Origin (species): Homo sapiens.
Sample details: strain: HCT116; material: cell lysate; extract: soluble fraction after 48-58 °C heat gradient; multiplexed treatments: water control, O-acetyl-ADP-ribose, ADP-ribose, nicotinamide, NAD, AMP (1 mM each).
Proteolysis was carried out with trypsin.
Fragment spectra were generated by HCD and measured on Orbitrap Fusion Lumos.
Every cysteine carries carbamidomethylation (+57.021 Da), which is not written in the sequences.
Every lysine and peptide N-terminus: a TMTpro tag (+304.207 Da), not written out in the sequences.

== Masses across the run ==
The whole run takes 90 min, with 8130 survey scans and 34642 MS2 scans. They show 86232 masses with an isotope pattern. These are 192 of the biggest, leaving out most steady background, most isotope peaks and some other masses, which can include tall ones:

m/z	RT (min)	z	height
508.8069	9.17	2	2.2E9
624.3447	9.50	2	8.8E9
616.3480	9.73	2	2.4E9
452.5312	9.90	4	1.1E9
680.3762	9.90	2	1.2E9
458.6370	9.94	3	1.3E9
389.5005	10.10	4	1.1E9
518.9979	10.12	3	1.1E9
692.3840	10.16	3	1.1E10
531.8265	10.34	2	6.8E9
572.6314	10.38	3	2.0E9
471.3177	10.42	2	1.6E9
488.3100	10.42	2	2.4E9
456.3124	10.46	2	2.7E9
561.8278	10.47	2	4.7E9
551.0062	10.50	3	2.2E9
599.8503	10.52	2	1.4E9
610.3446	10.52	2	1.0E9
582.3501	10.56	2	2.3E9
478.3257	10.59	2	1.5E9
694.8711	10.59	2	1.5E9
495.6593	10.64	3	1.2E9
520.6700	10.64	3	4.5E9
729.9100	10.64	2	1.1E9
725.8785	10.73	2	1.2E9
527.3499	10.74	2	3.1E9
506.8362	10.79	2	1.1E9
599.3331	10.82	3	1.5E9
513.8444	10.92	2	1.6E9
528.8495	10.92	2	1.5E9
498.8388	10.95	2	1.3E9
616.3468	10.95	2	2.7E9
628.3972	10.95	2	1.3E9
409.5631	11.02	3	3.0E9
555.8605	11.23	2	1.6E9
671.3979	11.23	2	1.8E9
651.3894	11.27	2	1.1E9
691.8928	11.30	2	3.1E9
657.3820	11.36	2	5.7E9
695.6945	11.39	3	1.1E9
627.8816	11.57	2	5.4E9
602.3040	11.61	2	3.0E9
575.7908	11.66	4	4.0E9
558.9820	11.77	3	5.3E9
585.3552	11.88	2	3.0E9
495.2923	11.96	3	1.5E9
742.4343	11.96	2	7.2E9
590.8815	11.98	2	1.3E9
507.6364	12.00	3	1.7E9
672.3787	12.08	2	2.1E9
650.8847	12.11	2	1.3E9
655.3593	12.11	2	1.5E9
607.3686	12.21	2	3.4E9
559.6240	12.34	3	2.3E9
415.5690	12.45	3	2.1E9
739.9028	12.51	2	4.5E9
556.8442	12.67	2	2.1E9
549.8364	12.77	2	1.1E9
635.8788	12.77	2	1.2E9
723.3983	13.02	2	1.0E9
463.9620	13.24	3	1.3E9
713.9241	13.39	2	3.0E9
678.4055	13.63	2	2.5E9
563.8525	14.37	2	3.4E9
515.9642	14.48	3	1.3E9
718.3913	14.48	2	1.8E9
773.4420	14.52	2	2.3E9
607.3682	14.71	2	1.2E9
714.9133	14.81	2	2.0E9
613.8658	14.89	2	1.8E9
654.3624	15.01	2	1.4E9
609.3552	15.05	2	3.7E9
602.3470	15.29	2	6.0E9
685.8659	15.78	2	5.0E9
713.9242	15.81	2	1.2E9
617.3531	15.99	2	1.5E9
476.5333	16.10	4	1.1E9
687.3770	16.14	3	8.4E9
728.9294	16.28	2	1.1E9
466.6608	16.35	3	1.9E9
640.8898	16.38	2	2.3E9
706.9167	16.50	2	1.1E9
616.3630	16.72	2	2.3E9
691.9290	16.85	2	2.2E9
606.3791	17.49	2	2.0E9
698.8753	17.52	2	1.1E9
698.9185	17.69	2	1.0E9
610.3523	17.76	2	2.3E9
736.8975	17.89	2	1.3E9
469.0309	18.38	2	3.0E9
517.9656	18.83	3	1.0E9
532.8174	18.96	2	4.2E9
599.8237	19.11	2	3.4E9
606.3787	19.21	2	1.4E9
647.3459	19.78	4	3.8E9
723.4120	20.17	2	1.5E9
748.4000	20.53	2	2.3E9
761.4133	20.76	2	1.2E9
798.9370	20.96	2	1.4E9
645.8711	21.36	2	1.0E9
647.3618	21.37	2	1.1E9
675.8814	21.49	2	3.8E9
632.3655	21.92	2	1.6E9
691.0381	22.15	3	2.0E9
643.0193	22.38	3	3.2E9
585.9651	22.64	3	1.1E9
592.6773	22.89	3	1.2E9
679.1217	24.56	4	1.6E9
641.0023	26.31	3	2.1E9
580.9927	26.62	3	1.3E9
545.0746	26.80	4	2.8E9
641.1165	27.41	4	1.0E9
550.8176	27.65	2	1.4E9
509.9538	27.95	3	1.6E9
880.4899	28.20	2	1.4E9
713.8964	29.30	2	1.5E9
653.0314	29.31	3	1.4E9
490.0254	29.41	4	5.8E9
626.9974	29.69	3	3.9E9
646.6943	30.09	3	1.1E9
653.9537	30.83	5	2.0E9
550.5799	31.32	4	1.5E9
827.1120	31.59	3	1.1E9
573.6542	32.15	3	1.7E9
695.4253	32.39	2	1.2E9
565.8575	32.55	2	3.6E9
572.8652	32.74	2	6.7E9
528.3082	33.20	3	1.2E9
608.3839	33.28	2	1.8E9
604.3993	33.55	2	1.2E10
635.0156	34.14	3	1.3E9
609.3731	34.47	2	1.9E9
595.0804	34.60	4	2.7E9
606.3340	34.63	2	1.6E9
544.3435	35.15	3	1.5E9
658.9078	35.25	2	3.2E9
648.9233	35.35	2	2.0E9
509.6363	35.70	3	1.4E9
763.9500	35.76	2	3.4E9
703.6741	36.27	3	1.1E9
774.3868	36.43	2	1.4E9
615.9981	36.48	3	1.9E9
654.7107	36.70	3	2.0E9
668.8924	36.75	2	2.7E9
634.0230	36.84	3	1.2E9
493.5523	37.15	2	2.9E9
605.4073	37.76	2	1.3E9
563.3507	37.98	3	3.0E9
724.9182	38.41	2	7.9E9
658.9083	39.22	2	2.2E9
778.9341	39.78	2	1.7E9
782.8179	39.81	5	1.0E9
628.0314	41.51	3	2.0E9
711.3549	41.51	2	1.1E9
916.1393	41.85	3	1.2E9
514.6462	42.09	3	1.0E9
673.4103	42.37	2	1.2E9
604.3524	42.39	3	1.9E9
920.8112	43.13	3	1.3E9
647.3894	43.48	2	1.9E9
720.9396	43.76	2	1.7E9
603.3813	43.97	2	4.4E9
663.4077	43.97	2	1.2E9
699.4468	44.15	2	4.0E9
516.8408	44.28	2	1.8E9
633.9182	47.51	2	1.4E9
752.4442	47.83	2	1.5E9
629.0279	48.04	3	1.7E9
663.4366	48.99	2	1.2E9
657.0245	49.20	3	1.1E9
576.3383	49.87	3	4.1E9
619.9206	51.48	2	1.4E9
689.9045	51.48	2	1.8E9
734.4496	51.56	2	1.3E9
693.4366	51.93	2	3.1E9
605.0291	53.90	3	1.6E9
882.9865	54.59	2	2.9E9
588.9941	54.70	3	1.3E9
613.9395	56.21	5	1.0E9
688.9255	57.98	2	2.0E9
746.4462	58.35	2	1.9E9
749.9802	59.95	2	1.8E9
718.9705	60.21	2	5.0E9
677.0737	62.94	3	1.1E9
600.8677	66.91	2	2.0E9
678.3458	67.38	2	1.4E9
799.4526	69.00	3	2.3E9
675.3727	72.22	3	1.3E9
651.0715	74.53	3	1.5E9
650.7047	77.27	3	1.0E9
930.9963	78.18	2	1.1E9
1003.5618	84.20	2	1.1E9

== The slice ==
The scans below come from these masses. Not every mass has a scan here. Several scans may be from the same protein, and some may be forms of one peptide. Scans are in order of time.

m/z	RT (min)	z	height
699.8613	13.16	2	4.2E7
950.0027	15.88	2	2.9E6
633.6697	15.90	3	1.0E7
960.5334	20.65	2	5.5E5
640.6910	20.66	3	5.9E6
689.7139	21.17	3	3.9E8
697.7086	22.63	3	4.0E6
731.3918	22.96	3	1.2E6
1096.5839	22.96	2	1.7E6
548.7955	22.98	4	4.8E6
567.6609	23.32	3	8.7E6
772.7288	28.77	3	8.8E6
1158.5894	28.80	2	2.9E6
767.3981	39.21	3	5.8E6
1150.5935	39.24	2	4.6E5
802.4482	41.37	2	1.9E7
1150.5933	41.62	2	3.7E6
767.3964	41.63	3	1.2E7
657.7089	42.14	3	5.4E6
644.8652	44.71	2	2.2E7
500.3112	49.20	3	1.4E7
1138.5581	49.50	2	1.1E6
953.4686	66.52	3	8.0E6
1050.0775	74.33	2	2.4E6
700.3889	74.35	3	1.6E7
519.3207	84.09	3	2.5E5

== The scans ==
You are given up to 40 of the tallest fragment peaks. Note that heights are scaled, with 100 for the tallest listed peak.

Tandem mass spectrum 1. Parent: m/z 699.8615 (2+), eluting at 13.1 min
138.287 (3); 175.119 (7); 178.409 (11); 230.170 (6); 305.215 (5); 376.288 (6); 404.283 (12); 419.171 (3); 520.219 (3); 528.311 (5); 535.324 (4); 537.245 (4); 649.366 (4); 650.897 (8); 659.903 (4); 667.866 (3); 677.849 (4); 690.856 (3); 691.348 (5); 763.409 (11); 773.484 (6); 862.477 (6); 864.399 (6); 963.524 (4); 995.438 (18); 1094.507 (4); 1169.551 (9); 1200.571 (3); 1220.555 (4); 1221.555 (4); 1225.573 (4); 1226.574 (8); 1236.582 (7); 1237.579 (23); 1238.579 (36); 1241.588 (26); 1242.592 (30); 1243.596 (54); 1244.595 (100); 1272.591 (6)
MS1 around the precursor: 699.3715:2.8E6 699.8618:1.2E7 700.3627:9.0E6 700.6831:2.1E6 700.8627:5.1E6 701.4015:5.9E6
Matched peaks: 175.12 is y1, 537.25 is y4, 864.40 is y7, 995.44 is y8, 404.28 is b1, 535.32 is b2, 649.37 is b3, 763.41 is b4, 862.48 is b5, 963.52 is b6, 419.17 is y3-NH3, 520.22 is y4-NH3, 376.29 is a1, 690.86 is parent-H2O 2+, 691.35 is parent-NH3 2+, 305.22 is cleaved tag
ID: VMNNVTCTR
Probability: 99%
From: Fatty acid-binding protein 5 (FABP5, Q01469)

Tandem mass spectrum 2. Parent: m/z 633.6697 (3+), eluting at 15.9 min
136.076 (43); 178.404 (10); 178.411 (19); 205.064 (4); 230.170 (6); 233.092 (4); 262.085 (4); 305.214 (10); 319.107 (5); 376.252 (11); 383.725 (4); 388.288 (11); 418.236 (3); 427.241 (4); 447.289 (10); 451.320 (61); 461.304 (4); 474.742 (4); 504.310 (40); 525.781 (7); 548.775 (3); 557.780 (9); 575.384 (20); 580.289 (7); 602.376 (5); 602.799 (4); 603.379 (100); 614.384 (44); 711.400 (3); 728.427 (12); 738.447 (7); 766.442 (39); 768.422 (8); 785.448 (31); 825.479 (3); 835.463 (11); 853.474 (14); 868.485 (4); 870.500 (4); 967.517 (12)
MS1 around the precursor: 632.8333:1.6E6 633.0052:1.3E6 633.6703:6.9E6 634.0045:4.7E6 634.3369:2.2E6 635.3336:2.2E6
Matched peaks: 451.32 is y1, 614.38 is y2, 728.43 is y3, 785.45 is y4, 376.25 is b1, 447.29 is b2, 504.31 is b3, 603.38 is b4, 766.44 is b5, 853.47 is b6, 967.52 is b7, 711.40 is y3-NH3, 768.42 is y4-NH3, 868.49 is y5-CH4SO, 835.46 is b6-H2O, 575.38 is a4, 738.45 is a5, 825.48 is a6, 205.06 is int. M(ox)G, 262.09 is int. NM(ox), 319.11 is int. NM(ox)G, 136.08 is imm. Y, 305.21 is cleaved tag
ID: AAGVYSNM(ox)GNYK
Probability: 99%
From: Dipeptidyl peptidase 3 (DPP3, Q9NY33)

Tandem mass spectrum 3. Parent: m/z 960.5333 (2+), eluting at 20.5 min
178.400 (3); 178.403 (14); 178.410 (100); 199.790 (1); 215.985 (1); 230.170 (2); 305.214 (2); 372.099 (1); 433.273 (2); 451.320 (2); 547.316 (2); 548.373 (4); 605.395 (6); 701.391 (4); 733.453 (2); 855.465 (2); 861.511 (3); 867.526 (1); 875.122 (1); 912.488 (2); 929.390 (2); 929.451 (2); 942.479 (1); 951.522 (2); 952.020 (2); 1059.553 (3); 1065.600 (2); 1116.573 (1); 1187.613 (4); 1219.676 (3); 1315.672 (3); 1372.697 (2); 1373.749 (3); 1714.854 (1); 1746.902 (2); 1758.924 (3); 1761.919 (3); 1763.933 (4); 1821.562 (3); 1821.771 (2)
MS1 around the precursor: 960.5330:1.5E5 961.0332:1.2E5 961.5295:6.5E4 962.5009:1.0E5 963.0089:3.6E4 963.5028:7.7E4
Matched peaks: 451.32 is y1, 548.37 is y2, 605.40 is y3, 733.45 is y4, 861.51 is y6, 1065.60 is y8, 1219.68 is y10, 1373.75 is y12, 433.27 is b2, 547.32 is b4, 701.39 is b6, 855.47 is b8, 912.49 is b9, 1059.55 is b10, 1116.57 is b11, 1187.61 is b12, 1315.67 is b13, 1372.70 is b14, 951.52 is parent-H2O 2+, 952.02 is parent-NH3 2+, 305.21 is cleaved tag
ID: GAGGPGPGGFGAQGPK
Probability: 99%
From: Heat shock 70 kDa protein 1A (HSPA1A, P0DMV8)

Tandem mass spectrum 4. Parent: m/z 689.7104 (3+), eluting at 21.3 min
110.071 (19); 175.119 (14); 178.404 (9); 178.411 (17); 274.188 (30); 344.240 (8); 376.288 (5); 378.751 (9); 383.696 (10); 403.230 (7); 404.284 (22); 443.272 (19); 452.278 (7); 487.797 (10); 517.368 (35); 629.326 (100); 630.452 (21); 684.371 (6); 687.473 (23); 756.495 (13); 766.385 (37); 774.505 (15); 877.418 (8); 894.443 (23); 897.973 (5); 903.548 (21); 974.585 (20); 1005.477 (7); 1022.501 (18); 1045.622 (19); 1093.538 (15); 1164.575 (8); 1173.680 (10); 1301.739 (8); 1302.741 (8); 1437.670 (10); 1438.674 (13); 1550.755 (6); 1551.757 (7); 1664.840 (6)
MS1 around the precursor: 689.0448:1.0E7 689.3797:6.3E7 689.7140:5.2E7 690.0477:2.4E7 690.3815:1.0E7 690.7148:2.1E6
Matched peaks: 175.12 is y1, 274.19 is y2, 403.23 is y3, 629.33 is y5, 766.39 is y6, 383.70 is y6 2+, 894.44 is y7, 1022.50 is y8, 1093.54 is y9, 1164.58 is y10, 1437.67 is y13, 1550.76 is y14, 404.28 is b1, 517.37 is b2, 630.45 is b3, 687.47 is b4, 774.51 is b5, 903.55 is b6, 974.59 is b7, 1045.62 is b8, 1173.68 is b9, 1301.74 is b10, 877.42 is y7-NH3, 1005.48 is y8-NH3, 756.50 is b5-H2O, 376.29 is a1, 110.07 is imm. H, 1302.74 is b10 isotope, 1438.67 is y13 isotope, 1551.76 is y14 isotope
ID: VILGSEAAQQHPEEVR
Probability: 99%
From: Dipeptidyl peptidase 3 (DPP3, Q9NY33)

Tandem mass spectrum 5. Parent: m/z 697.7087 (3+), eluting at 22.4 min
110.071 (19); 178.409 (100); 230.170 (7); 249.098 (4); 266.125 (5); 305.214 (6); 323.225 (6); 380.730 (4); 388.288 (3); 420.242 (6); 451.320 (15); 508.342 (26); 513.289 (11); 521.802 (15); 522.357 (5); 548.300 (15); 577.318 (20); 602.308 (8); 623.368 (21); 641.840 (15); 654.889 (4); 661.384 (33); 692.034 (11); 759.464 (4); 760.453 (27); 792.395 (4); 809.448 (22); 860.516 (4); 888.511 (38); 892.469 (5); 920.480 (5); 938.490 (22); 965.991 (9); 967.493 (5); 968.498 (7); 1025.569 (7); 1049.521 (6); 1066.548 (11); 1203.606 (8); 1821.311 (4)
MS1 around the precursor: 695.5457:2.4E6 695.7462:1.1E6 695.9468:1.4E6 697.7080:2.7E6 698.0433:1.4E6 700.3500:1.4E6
Matched peaks: 451.32 is y1, 508.34 is y2, 623.37 is y3, 809.45 is y4, 938.49 is y5, 1066.55 is y6, 1203.61 is y7, 602.31 is y7 2+, 420.24 is b1, 548.30 is b3, 661.38 is b4, 760.45 is b5, 888.51 is b6, 1025.57 is b7, 513.29 is b7 2+, 577.32 is b8 2+, 641.84 is b9 2+, 792.40 is b11 2+, 920.48 is y5-H2O, 1049.52 is y6-NH3, 860.52 is a6, 692.03 is parent-NH3 3+, 266.13 is int. QH, 110.07 is imm. H, 305.21 is cleaved tag
ID: DGALVQHQEWDGK
Probability: 99%
From: Fatty acid-binding protein 5 (FABP5, Q01469) (or a close relative)

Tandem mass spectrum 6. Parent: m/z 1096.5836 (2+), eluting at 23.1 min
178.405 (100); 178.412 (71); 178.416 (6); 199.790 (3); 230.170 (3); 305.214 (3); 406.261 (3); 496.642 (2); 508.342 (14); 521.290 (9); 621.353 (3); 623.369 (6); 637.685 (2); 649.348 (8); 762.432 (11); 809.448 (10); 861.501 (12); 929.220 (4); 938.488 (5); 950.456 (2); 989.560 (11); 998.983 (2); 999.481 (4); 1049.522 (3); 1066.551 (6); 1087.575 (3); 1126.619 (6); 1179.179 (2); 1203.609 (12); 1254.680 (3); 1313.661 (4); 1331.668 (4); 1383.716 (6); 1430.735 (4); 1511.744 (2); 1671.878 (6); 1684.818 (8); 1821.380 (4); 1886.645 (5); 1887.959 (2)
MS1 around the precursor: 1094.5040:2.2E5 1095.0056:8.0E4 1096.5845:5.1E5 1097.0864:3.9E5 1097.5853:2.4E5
Compared with scan 5, the neutral mass is about 101.05 Da heavier. Recurring here: scan 5's y2, y3, y4, y5, y6 and y7. Moved by the same mass: that scan's b1 to 521.29 (b2 here), b3 to 649.35 (b4 here), b4 to 762.43 (b5 here), b5 to 861.50 (b6 here), b6 to 989.56 (b7 here).
Matched peaks: 508.34 is y2, 623.37 is y3, 809.45 is y4, 938.49 is y5, 1066.55 is y6, 1203.61 is y7, 1331.67 is y8, 1430.74 is y9, 1671.88 is y12, 406.26 is b1, 521.29 is b2, 649.35 is b4, 762.43 is b5, 861.50 is b6, 989.56 is b7, 1126.62 is b8, 1254.68 is b9, 1383.72 is b10, 1684.82 is b12, 1049.52 is y6-NH3, 1313.66 is y8-H2O, 621.35 is a4, 1087.58 is parent-H2O 2+, 305.21 is cleaved tag
ID: TDGALVQHQEWDGK
Probability: 99%
From: Fatty acid-binding protein 5 (FABP5, Q01469) (or a close relative)

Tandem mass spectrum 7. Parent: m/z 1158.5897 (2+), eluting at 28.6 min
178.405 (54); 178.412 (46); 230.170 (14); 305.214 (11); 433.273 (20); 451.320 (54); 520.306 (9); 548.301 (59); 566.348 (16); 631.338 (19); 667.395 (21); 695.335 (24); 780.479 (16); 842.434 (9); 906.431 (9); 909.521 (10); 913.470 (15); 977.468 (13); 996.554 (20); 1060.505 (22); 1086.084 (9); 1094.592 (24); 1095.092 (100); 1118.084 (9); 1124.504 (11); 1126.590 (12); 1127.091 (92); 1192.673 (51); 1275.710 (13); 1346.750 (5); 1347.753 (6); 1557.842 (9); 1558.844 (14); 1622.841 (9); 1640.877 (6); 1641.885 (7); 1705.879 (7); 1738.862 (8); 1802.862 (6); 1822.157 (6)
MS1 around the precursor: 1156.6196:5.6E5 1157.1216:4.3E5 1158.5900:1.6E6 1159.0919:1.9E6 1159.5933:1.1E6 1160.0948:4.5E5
Matched peaks: 451.32 is y1, 566.35 is y2, 667.40 is y3, 780.48 is y4, 909.52 is y5, 996.55 is y6, 1192.67 is y8, 433.27 is b1, 548.30 is b2, 695.34 is b3, 906.43 is b5, 977.47 is b6, 1124.50 is b7, 1275.71 is y9-CH4SO, 1346.75 is y10-CH4SO, 1557.84 is y12-CH4SO, 631.34 is b3-CH4SO, 842.43 is b5-CH4SO, 913.47 is b6-CH4SO, 1060.51 is b7-CH4SO, 520.31 is a2, 1126.59 is parent-CH4SO 2+, 305.21 is cleaved tag, 1347.75 is y10-CH4SO isotope, 1558.84 is y12-CH4SO isotope
ID: QDM(ox)PNAM(ox)PVSELTDK
Probability: 99%
From: ADP-ribosylation factor 5 (ARF5, P84085)

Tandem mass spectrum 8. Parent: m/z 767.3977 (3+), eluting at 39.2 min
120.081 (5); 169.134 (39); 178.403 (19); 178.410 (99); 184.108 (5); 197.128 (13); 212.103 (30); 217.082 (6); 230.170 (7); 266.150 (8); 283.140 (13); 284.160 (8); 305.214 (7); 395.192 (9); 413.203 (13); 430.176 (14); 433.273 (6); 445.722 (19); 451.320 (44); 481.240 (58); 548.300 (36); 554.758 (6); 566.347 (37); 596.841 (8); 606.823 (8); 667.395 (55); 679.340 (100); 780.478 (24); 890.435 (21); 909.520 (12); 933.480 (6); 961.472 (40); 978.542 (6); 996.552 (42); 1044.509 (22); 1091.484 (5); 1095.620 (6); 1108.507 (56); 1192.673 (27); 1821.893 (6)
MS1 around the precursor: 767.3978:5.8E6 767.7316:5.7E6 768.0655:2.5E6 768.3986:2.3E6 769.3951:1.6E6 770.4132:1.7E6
Against scan 7, the neutral mass is about 15.99 Da lighter. The peaks in common include that scan's b2, y1, y2, y3, y4, y5, y6 and y8. Shifted by that mass: scan 7's b3 to 679.34, b5 to 890.44, b6 to 961.47, b7 to 1108.51.
Matched peaks: 451.32 is y1, 566.35 is y2, 667.40 is y3, 780.48 is y4, 909.52 is y5, 996.55 is y6, 1095.62 is y7, 1192.67 is y8, 596.84 is y8 2+, 433.27 is b1, 548.30 is b2, 679.34 is b3, 890.44 is b5, 961.47 is b6, 1108.51 is b7, 978.54 is y6-H2O, 1044.51 is b7-CH4SO, 1091.48 is b7-NH3, 933.48 is a6, 169.13 is int. PV-CO, 184.11 is int. PN-CO, 197.13 is int. PV, 212.10 is int. PN, 217.08 is int. SE, 266.15 is int. PVS-H2O, 283.14 is int. PNA, 284.16 is int. PVS, 413.20 is int. PVSE, 430.18 is int. PNAM(ox), 305.21 is cleaved tag
ID: QDMPNAM(ox)PVSELTDK
Probability: 99%
From: ADP-ribosylation factor 5 (ARF5, P84085)

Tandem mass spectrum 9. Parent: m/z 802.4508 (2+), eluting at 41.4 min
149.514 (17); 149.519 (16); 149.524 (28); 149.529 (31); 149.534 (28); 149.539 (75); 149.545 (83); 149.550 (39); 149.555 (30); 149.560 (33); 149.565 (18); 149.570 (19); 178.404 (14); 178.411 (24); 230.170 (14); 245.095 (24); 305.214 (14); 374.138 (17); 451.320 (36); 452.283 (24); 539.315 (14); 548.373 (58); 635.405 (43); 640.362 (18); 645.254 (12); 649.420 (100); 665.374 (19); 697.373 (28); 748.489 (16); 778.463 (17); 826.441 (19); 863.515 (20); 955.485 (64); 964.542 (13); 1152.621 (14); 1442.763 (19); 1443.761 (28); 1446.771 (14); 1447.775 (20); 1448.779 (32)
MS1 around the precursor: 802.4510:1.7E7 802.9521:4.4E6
Matched peaks: 451.32 is y1, 649.42 is y3, 778.46 is y4, 964.54 is y5, 1152.62 is y7, 452.28 is b1, 539.32 is b2, 640.36 is b3, 826.44 is b4, 955.49 is b5, 305.21 is cleaved tag
ID: FSTWEPTK
Probability: 99%
From: Ubiquitin carboxyl-terminal hydrolase 22 (USP22, Q9UPT9)

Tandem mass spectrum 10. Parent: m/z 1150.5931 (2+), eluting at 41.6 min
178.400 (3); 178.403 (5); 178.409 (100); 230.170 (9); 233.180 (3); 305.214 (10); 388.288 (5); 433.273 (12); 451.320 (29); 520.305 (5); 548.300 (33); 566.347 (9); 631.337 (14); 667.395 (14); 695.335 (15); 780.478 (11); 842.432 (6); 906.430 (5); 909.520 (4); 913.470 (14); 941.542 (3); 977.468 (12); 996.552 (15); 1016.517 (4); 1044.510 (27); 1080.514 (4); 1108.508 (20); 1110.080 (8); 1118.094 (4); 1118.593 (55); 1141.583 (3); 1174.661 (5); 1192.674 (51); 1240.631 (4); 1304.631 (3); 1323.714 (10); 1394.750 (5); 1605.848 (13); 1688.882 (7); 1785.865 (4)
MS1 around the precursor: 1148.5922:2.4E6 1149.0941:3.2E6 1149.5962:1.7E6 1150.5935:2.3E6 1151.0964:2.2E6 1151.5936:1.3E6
Same neutral mass as scan 8, in a different charge state, but 2 min later. A modification may sit on another residue here, which would move the fragments between the two sites. Recurring here: scan 8's b7, y1, y2, y3, y4, y5, y6 and y8.
Matched peaks: 451.32 is y1, 566.35 is y2, 667.40 is y3, 780.48 is y4, 909.52 is y5, 996.55 is y6, 1192.67 is y8, 1323.71 is y9, 1394.75 is y10, 1605.85 is y12, 433.27 is b1, 548.30 is b2, 695.34 is b3, 906.43 is b5, 977.47 is b6, 1108.51 is b7, 1304.63 is b9, 1174.66 is y8-H2O, 1688.88 is y13-CH4SO, 631.34 is b3-CH4SO, 842.43 is b5-CH4SO, 913.47 is b6-CH4SO, 1044.51 is b7-CH4SO, 1240.63 is b9-CH4SO, 1785.87 is b14-CH4SO, 520.31 is a2, 1080.51 is a7, 1118.59 is parent-CH4SO 2+, 1141.58 is parent-H2O 2+, 305.21 is cleaved tag
ID: QDM(ox)PNAMPVSELTDK
Probability: 99%
From: ADP-ribosylation factor 5 (ARF5, P84085)

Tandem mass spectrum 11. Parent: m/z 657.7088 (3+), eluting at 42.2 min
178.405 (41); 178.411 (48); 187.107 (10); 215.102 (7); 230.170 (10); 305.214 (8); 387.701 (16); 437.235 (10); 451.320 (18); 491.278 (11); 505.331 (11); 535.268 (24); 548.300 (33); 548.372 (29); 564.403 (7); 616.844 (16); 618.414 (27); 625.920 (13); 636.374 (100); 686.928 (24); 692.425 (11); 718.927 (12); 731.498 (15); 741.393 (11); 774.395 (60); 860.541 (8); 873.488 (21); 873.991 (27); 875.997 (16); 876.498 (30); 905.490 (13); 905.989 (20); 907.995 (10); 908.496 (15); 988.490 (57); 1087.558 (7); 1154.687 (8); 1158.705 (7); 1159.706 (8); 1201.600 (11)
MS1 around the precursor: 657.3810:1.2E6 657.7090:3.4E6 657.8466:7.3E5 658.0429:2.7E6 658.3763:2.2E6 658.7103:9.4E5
Matched peaks: 451.32 is y1, 564.40 is y2, 718.93 is y9 2+, 535.27 is b2, 686.93 is y9-CH4SO 2+, 636.37 is parent-CH4SO 3+, 305.21 is cleaved tag
ID: DDLREEVVM(ox)LK
Probability: 90%
From: Isoform 4 of Leucine-rich repeat flightless-interacting protein 1 (LRRFIP1, Q32MZ4-4)

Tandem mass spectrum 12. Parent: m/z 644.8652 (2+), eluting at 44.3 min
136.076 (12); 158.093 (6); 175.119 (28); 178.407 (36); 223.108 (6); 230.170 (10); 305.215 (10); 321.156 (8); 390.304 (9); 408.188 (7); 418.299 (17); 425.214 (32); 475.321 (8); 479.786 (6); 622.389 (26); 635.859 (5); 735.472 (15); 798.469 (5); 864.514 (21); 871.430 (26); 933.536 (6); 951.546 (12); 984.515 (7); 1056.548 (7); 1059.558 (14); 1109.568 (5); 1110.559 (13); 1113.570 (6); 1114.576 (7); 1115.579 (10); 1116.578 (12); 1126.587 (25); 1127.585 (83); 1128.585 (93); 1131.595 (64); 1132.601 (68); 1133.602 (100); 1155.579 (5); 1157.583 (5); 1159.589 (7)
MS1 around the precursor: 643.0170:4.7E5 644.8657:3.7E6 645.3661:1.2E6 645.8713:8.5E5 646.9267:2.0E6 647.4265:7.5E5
Matched peaks: 175.12 is y1, 425.21 is y3, 871.43 is y7, 418.30 is b1, 475.32 is b2, 622.39 is b3, 735.47 is b4, 864.51 is b5, 951.55 is b6, 158.09 is y1-NH3, 321.16 is y2-NH3, 408.19 is y3-NH3, 933.54 is b6-H2O, 390.30 is a1, 635.86 is parent-H2O 2+, 136.08 is imm. Y, 305.22 is cleaved tag
ID: IGFIESYR
Probability: 99%
From: Dipeptidyl peptidase 3 (DPP3, Q9NY33)

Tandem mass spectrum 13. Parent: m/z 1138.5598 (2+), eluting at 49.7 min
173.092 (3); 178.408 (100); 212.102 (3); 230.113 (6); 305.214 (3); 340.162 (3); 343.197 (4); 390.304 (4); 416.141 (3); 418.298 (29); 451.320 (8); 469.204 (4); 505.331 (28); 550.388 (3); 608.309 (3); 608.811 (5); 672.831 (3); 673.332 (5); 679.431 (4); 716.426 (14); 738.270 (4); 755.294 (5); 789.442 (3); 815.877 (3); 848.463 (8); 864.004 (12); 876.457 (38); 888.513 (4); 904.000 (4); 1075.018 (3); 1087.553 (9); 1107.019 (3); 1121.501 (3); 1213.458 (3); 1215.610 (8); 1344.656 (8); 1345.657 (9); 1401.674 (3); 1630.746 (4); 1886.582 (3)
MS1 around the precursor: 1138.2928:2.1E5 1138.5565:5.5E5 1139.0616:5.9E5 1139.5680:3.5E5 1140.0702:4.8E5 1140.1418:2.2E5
Matched peaks: 418.30 is b1, 505.33 is b2, 716.43 is b4, 876.46 is b5, 1087.55 is b7, 1215.61 is b8, 1344.66 is b9, 1401.67 is b10, 1630.75 is b12, 173.09 is y2-H2O, 390.30 is a1, 848.46 is a5, 212.10 is int. SAA-H2O, 230.11 is int. SAA, 340.16 is int. PNQ, 343.20 is int. ISAA, 416.14 is int. EGND, 469.20 is int. PNQE, 305.21 is cleaved tag, 1345.66 is b9 isotope
ID: LSPNCPNQEGNDISAALAT
Probability: 99%
From: RAB6-interacting golgin (GORAB, Q5T7V8)

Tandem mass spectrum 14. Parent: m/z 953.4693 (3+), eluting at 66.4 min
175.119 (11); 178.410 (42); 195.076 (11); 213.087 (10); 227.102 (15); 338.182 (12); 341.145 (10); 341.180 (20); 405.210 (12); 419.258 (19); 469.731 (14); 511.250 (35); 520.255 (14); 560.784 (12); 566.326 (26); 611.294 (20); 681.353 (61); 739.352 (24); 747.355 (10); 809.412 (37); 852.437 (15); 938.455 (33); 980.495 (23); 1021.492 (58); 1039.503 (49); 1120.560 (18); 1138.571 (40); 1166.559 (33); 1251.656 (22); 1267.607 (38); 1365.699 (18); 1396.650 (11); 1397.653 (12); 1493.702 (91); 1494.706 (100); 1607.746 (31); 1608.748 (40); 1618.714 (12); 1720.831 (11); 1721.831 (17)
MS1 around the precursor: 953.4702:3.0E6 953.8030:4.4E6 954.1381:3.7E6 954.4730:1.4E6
Matched peaks: 175.12 is y1, 338.18 is y2, 611.29 is y4, 739.35 is y5, 852.44 is y6, 980.50 is y7, 1166.56 is y9, 1267.61 is y10, 1396.65 is y11, 1493.70 is y12, 747.36 is y12 2+, 1607.75 is y13, 1720.83 is y14, 419.26 is b1, 566.33 is b2, 681.35 is b3, 809.41 is b4, 938.46 is b5, 1039.50 is b6, 1138.57 is b7, 1251.66 is b8, 1365.70 is b9, 1021.49 is b6-H2O, 1120.56 is b7-H2O, 227.10 is int. PE, 341.15 is int. NPE, 1397.65 is y11 isotope, 1494.71 is y12 isotope, 1608.75 is y13 isotope, 1721.83 is y14 isotope
ID: NFDQETVINPETGEQIQSWYR
Probability: 99%
From: Dipeptidyl peptidase 3 (DPP3, Q9NY33)

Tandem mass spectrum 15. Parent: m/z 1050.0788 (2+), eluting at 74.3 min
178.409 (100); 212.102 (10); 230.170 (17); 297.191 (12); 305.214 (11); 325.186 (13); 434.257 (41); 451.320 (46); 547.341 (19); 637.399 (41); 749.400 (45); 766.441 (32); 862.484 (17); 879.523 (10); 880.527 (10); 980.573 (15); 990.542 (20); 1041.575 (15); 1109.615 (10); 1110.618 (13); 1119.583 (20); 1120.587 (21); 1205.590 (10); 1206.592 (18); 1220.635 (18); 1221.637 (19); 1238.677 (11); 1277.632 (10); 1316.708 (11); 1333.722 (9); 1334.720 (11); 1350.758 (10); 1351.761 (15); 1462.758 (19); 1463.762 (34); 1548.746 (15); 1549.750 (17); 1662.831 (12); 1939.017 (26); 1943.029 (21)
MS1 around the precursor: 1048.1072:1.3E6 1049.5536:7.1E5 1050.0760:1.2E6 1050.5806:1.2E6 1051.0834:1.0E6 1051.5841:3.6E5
Matched peaks: 451.32 is y1, 637.40 is y2, 766.44 is y3, 879.52 is y4, 980.57 is y5, 1109.62 is y6, 1350.76 is y8, 434.26 is b1, 547.34 is b2, 749.40 is b4, 862.48 is b5, 990.54 is b6, 1119.58 is b7, 1220.64 is b8, 1333.72 is b9, 1462.76 is b10, 305.21 is cleaved tag, 880.53 is y4 isotope, 1110.62 is y6 isotope, 1120.59 is b7 isotope, 1221.64 is b8 isotope, 1334.72 is b9 isotope, 1351.76 is y8 isotope, 1463.76 is b10 isotope
ID: EISDLQETIEWK
Probability: 99%
From: Isoform 4 of Leucine-rich repeat flightless-interacting protein 1 (LRRFIP1, Q32MZ4-4)

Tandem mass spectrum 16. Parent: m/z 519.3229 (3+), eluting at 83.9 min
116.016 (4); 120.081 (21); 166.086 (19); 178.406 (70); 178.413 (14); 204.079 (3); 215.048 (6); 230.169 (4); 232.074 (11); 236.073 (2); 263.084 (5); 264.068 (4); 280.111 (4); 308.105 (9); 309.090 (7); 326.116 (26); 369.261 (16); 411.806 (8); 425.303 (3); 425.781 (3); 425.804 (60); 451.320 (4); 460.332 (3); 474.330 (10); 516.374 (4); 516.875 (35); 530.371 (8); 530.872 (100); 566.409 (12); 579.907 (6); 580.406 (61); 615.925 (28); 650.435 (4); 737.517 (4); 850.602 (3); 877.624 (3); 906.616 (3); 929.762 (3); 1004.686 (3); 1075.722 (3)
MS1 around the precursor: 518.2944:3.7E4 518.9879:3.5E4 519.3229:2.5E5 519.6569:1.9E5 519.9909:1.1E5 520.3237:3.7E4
Matched peaks: 166.09 is y1, 326.12 is y2, 737.52 is b1, 369.26 is b1 2+, 850.60 is b2, 425.80 is b2 2+, 474.33 is b3 2+, 530.87 is b4 2+, 580.41 is b5 2+, 615.93 is b6 2+, 308.11 is y2-H2O, 204.08 is int. AC-CO, 232.07 is int. AC, 120.08 is imm. F
ID: KLPIVACF
Probability: 99%
From: Ubiquitin carboxyl-terminal hydrolase 22 (USP22, Q9UPT9) (or a close relative)

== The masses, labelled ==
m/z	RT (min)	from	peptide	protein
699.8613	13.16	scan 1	VMNNVTCTR	FABP5
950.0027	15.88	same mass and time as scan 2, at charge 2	AAGVYSNM(ox)GNYK	DPP3
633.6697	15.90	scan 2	AAGVYSNM(ox)GNYK	DPP3
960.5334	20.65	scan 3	GAGGPGPGGFGAQGPK	HSPA1A
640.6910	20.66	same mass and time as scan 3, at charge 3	GAGGPGPGGFGAQGPK	HSPA1A
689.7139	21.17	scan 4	VILGSEAAQQHPEEVR	DPP3
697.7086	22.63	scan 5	DGALVQHQEWDGK	FABP5 (or a close relative)
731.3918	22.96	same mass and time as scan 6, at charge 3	TDGALVQHQEWDGK	FABP5 (or a close relative)
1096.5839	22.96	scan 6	TDGALVQHQEWDGK	FABP5 (or a close relative)
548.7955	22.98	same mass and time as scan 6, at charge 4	TDGALVQHQEWDGK	FABP5 (or a close relative)
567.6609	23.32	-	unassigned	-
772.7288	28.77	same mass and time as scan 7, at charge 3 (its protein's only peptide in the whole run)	QDM(ox)PNAM(ox)PVSELTDK	ARF5 (rests on one peptide)
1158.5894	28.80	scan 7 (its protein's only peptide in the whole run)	QDM(ox)PNAM(ox)PVSELTDK	ARF5 (rests on one peptide)
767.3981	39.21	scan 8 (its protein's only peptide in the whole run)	QDMPNAM(ox)PVSELTDK	ARF5 (rests on one peptide)
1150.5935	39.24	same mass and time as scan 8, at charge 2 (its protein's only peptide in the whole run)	QDMPNAM(ox)PVSELTDK	ARF5 (rests on one peptide)
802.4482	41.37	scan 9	FSTWEPTK	USP22
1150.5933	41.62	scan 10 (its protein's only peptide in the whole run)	QDM(ox)PNAMPVSELTDK	ARF5 (rests on one peptide)
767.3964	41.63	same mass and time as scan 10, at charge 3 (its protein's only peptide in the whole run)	QDM(ox)PNAMPVSELTDK	ARF5 (rests on one peptide)
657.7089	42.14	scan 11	DDLREEVVM(ox)LK	LRRFIP1
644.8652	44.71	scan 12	IGFIESYR	DPP3
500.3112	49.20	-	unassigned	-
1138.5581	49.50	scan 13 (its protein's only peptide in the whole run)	LSPNCPNQEGNDISAALAT	GORAB (rests on one peptide)
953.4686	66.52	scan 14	NFDQETVINPETGEQIQSWYR	DPP3
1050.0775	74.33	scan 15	EISDLQETIEWK	LRRFIP1
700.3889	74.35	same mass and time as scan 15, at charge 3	EISDLQETIEWK	LRRFIP1
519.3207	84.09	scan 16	KLPIVACF	USP22 (or a close relative)

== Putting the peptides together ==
- Scans 1, 5 and 6: 3 peptides of Fatty acid-binding protein 5 (FABP5, Q01469). These scans cover residues 90-103 and 121-129 of its 135 residues. 2 of the peptides could also come from a close relative.
- Scans 2, 4, 12 and 14: 4 peptides of Dipeptidyl peptidase 3 (DPP3, Q9NY33). These scans cover residues 96-107, 126-141, 312-319 and 470-490 of its 737 residues.
- Scans 9 and 16: 2 peptides of Ubiquitin carboxyl-terminal hydrolase 22 (USP22, Q9UPT9). These scans cover residues 145-152 and 400-407 of its 525 residues. 1 of the peptides could also come from a close relative.
- Scans 11 and 15: 2 peptides of Isoform 4 of Leucine-rich repeat flightless-interacting protein 1 (LRRFIP1, Q32MZ4-4). These scans cover residues 392-403 and 425-435 of its 640 residues.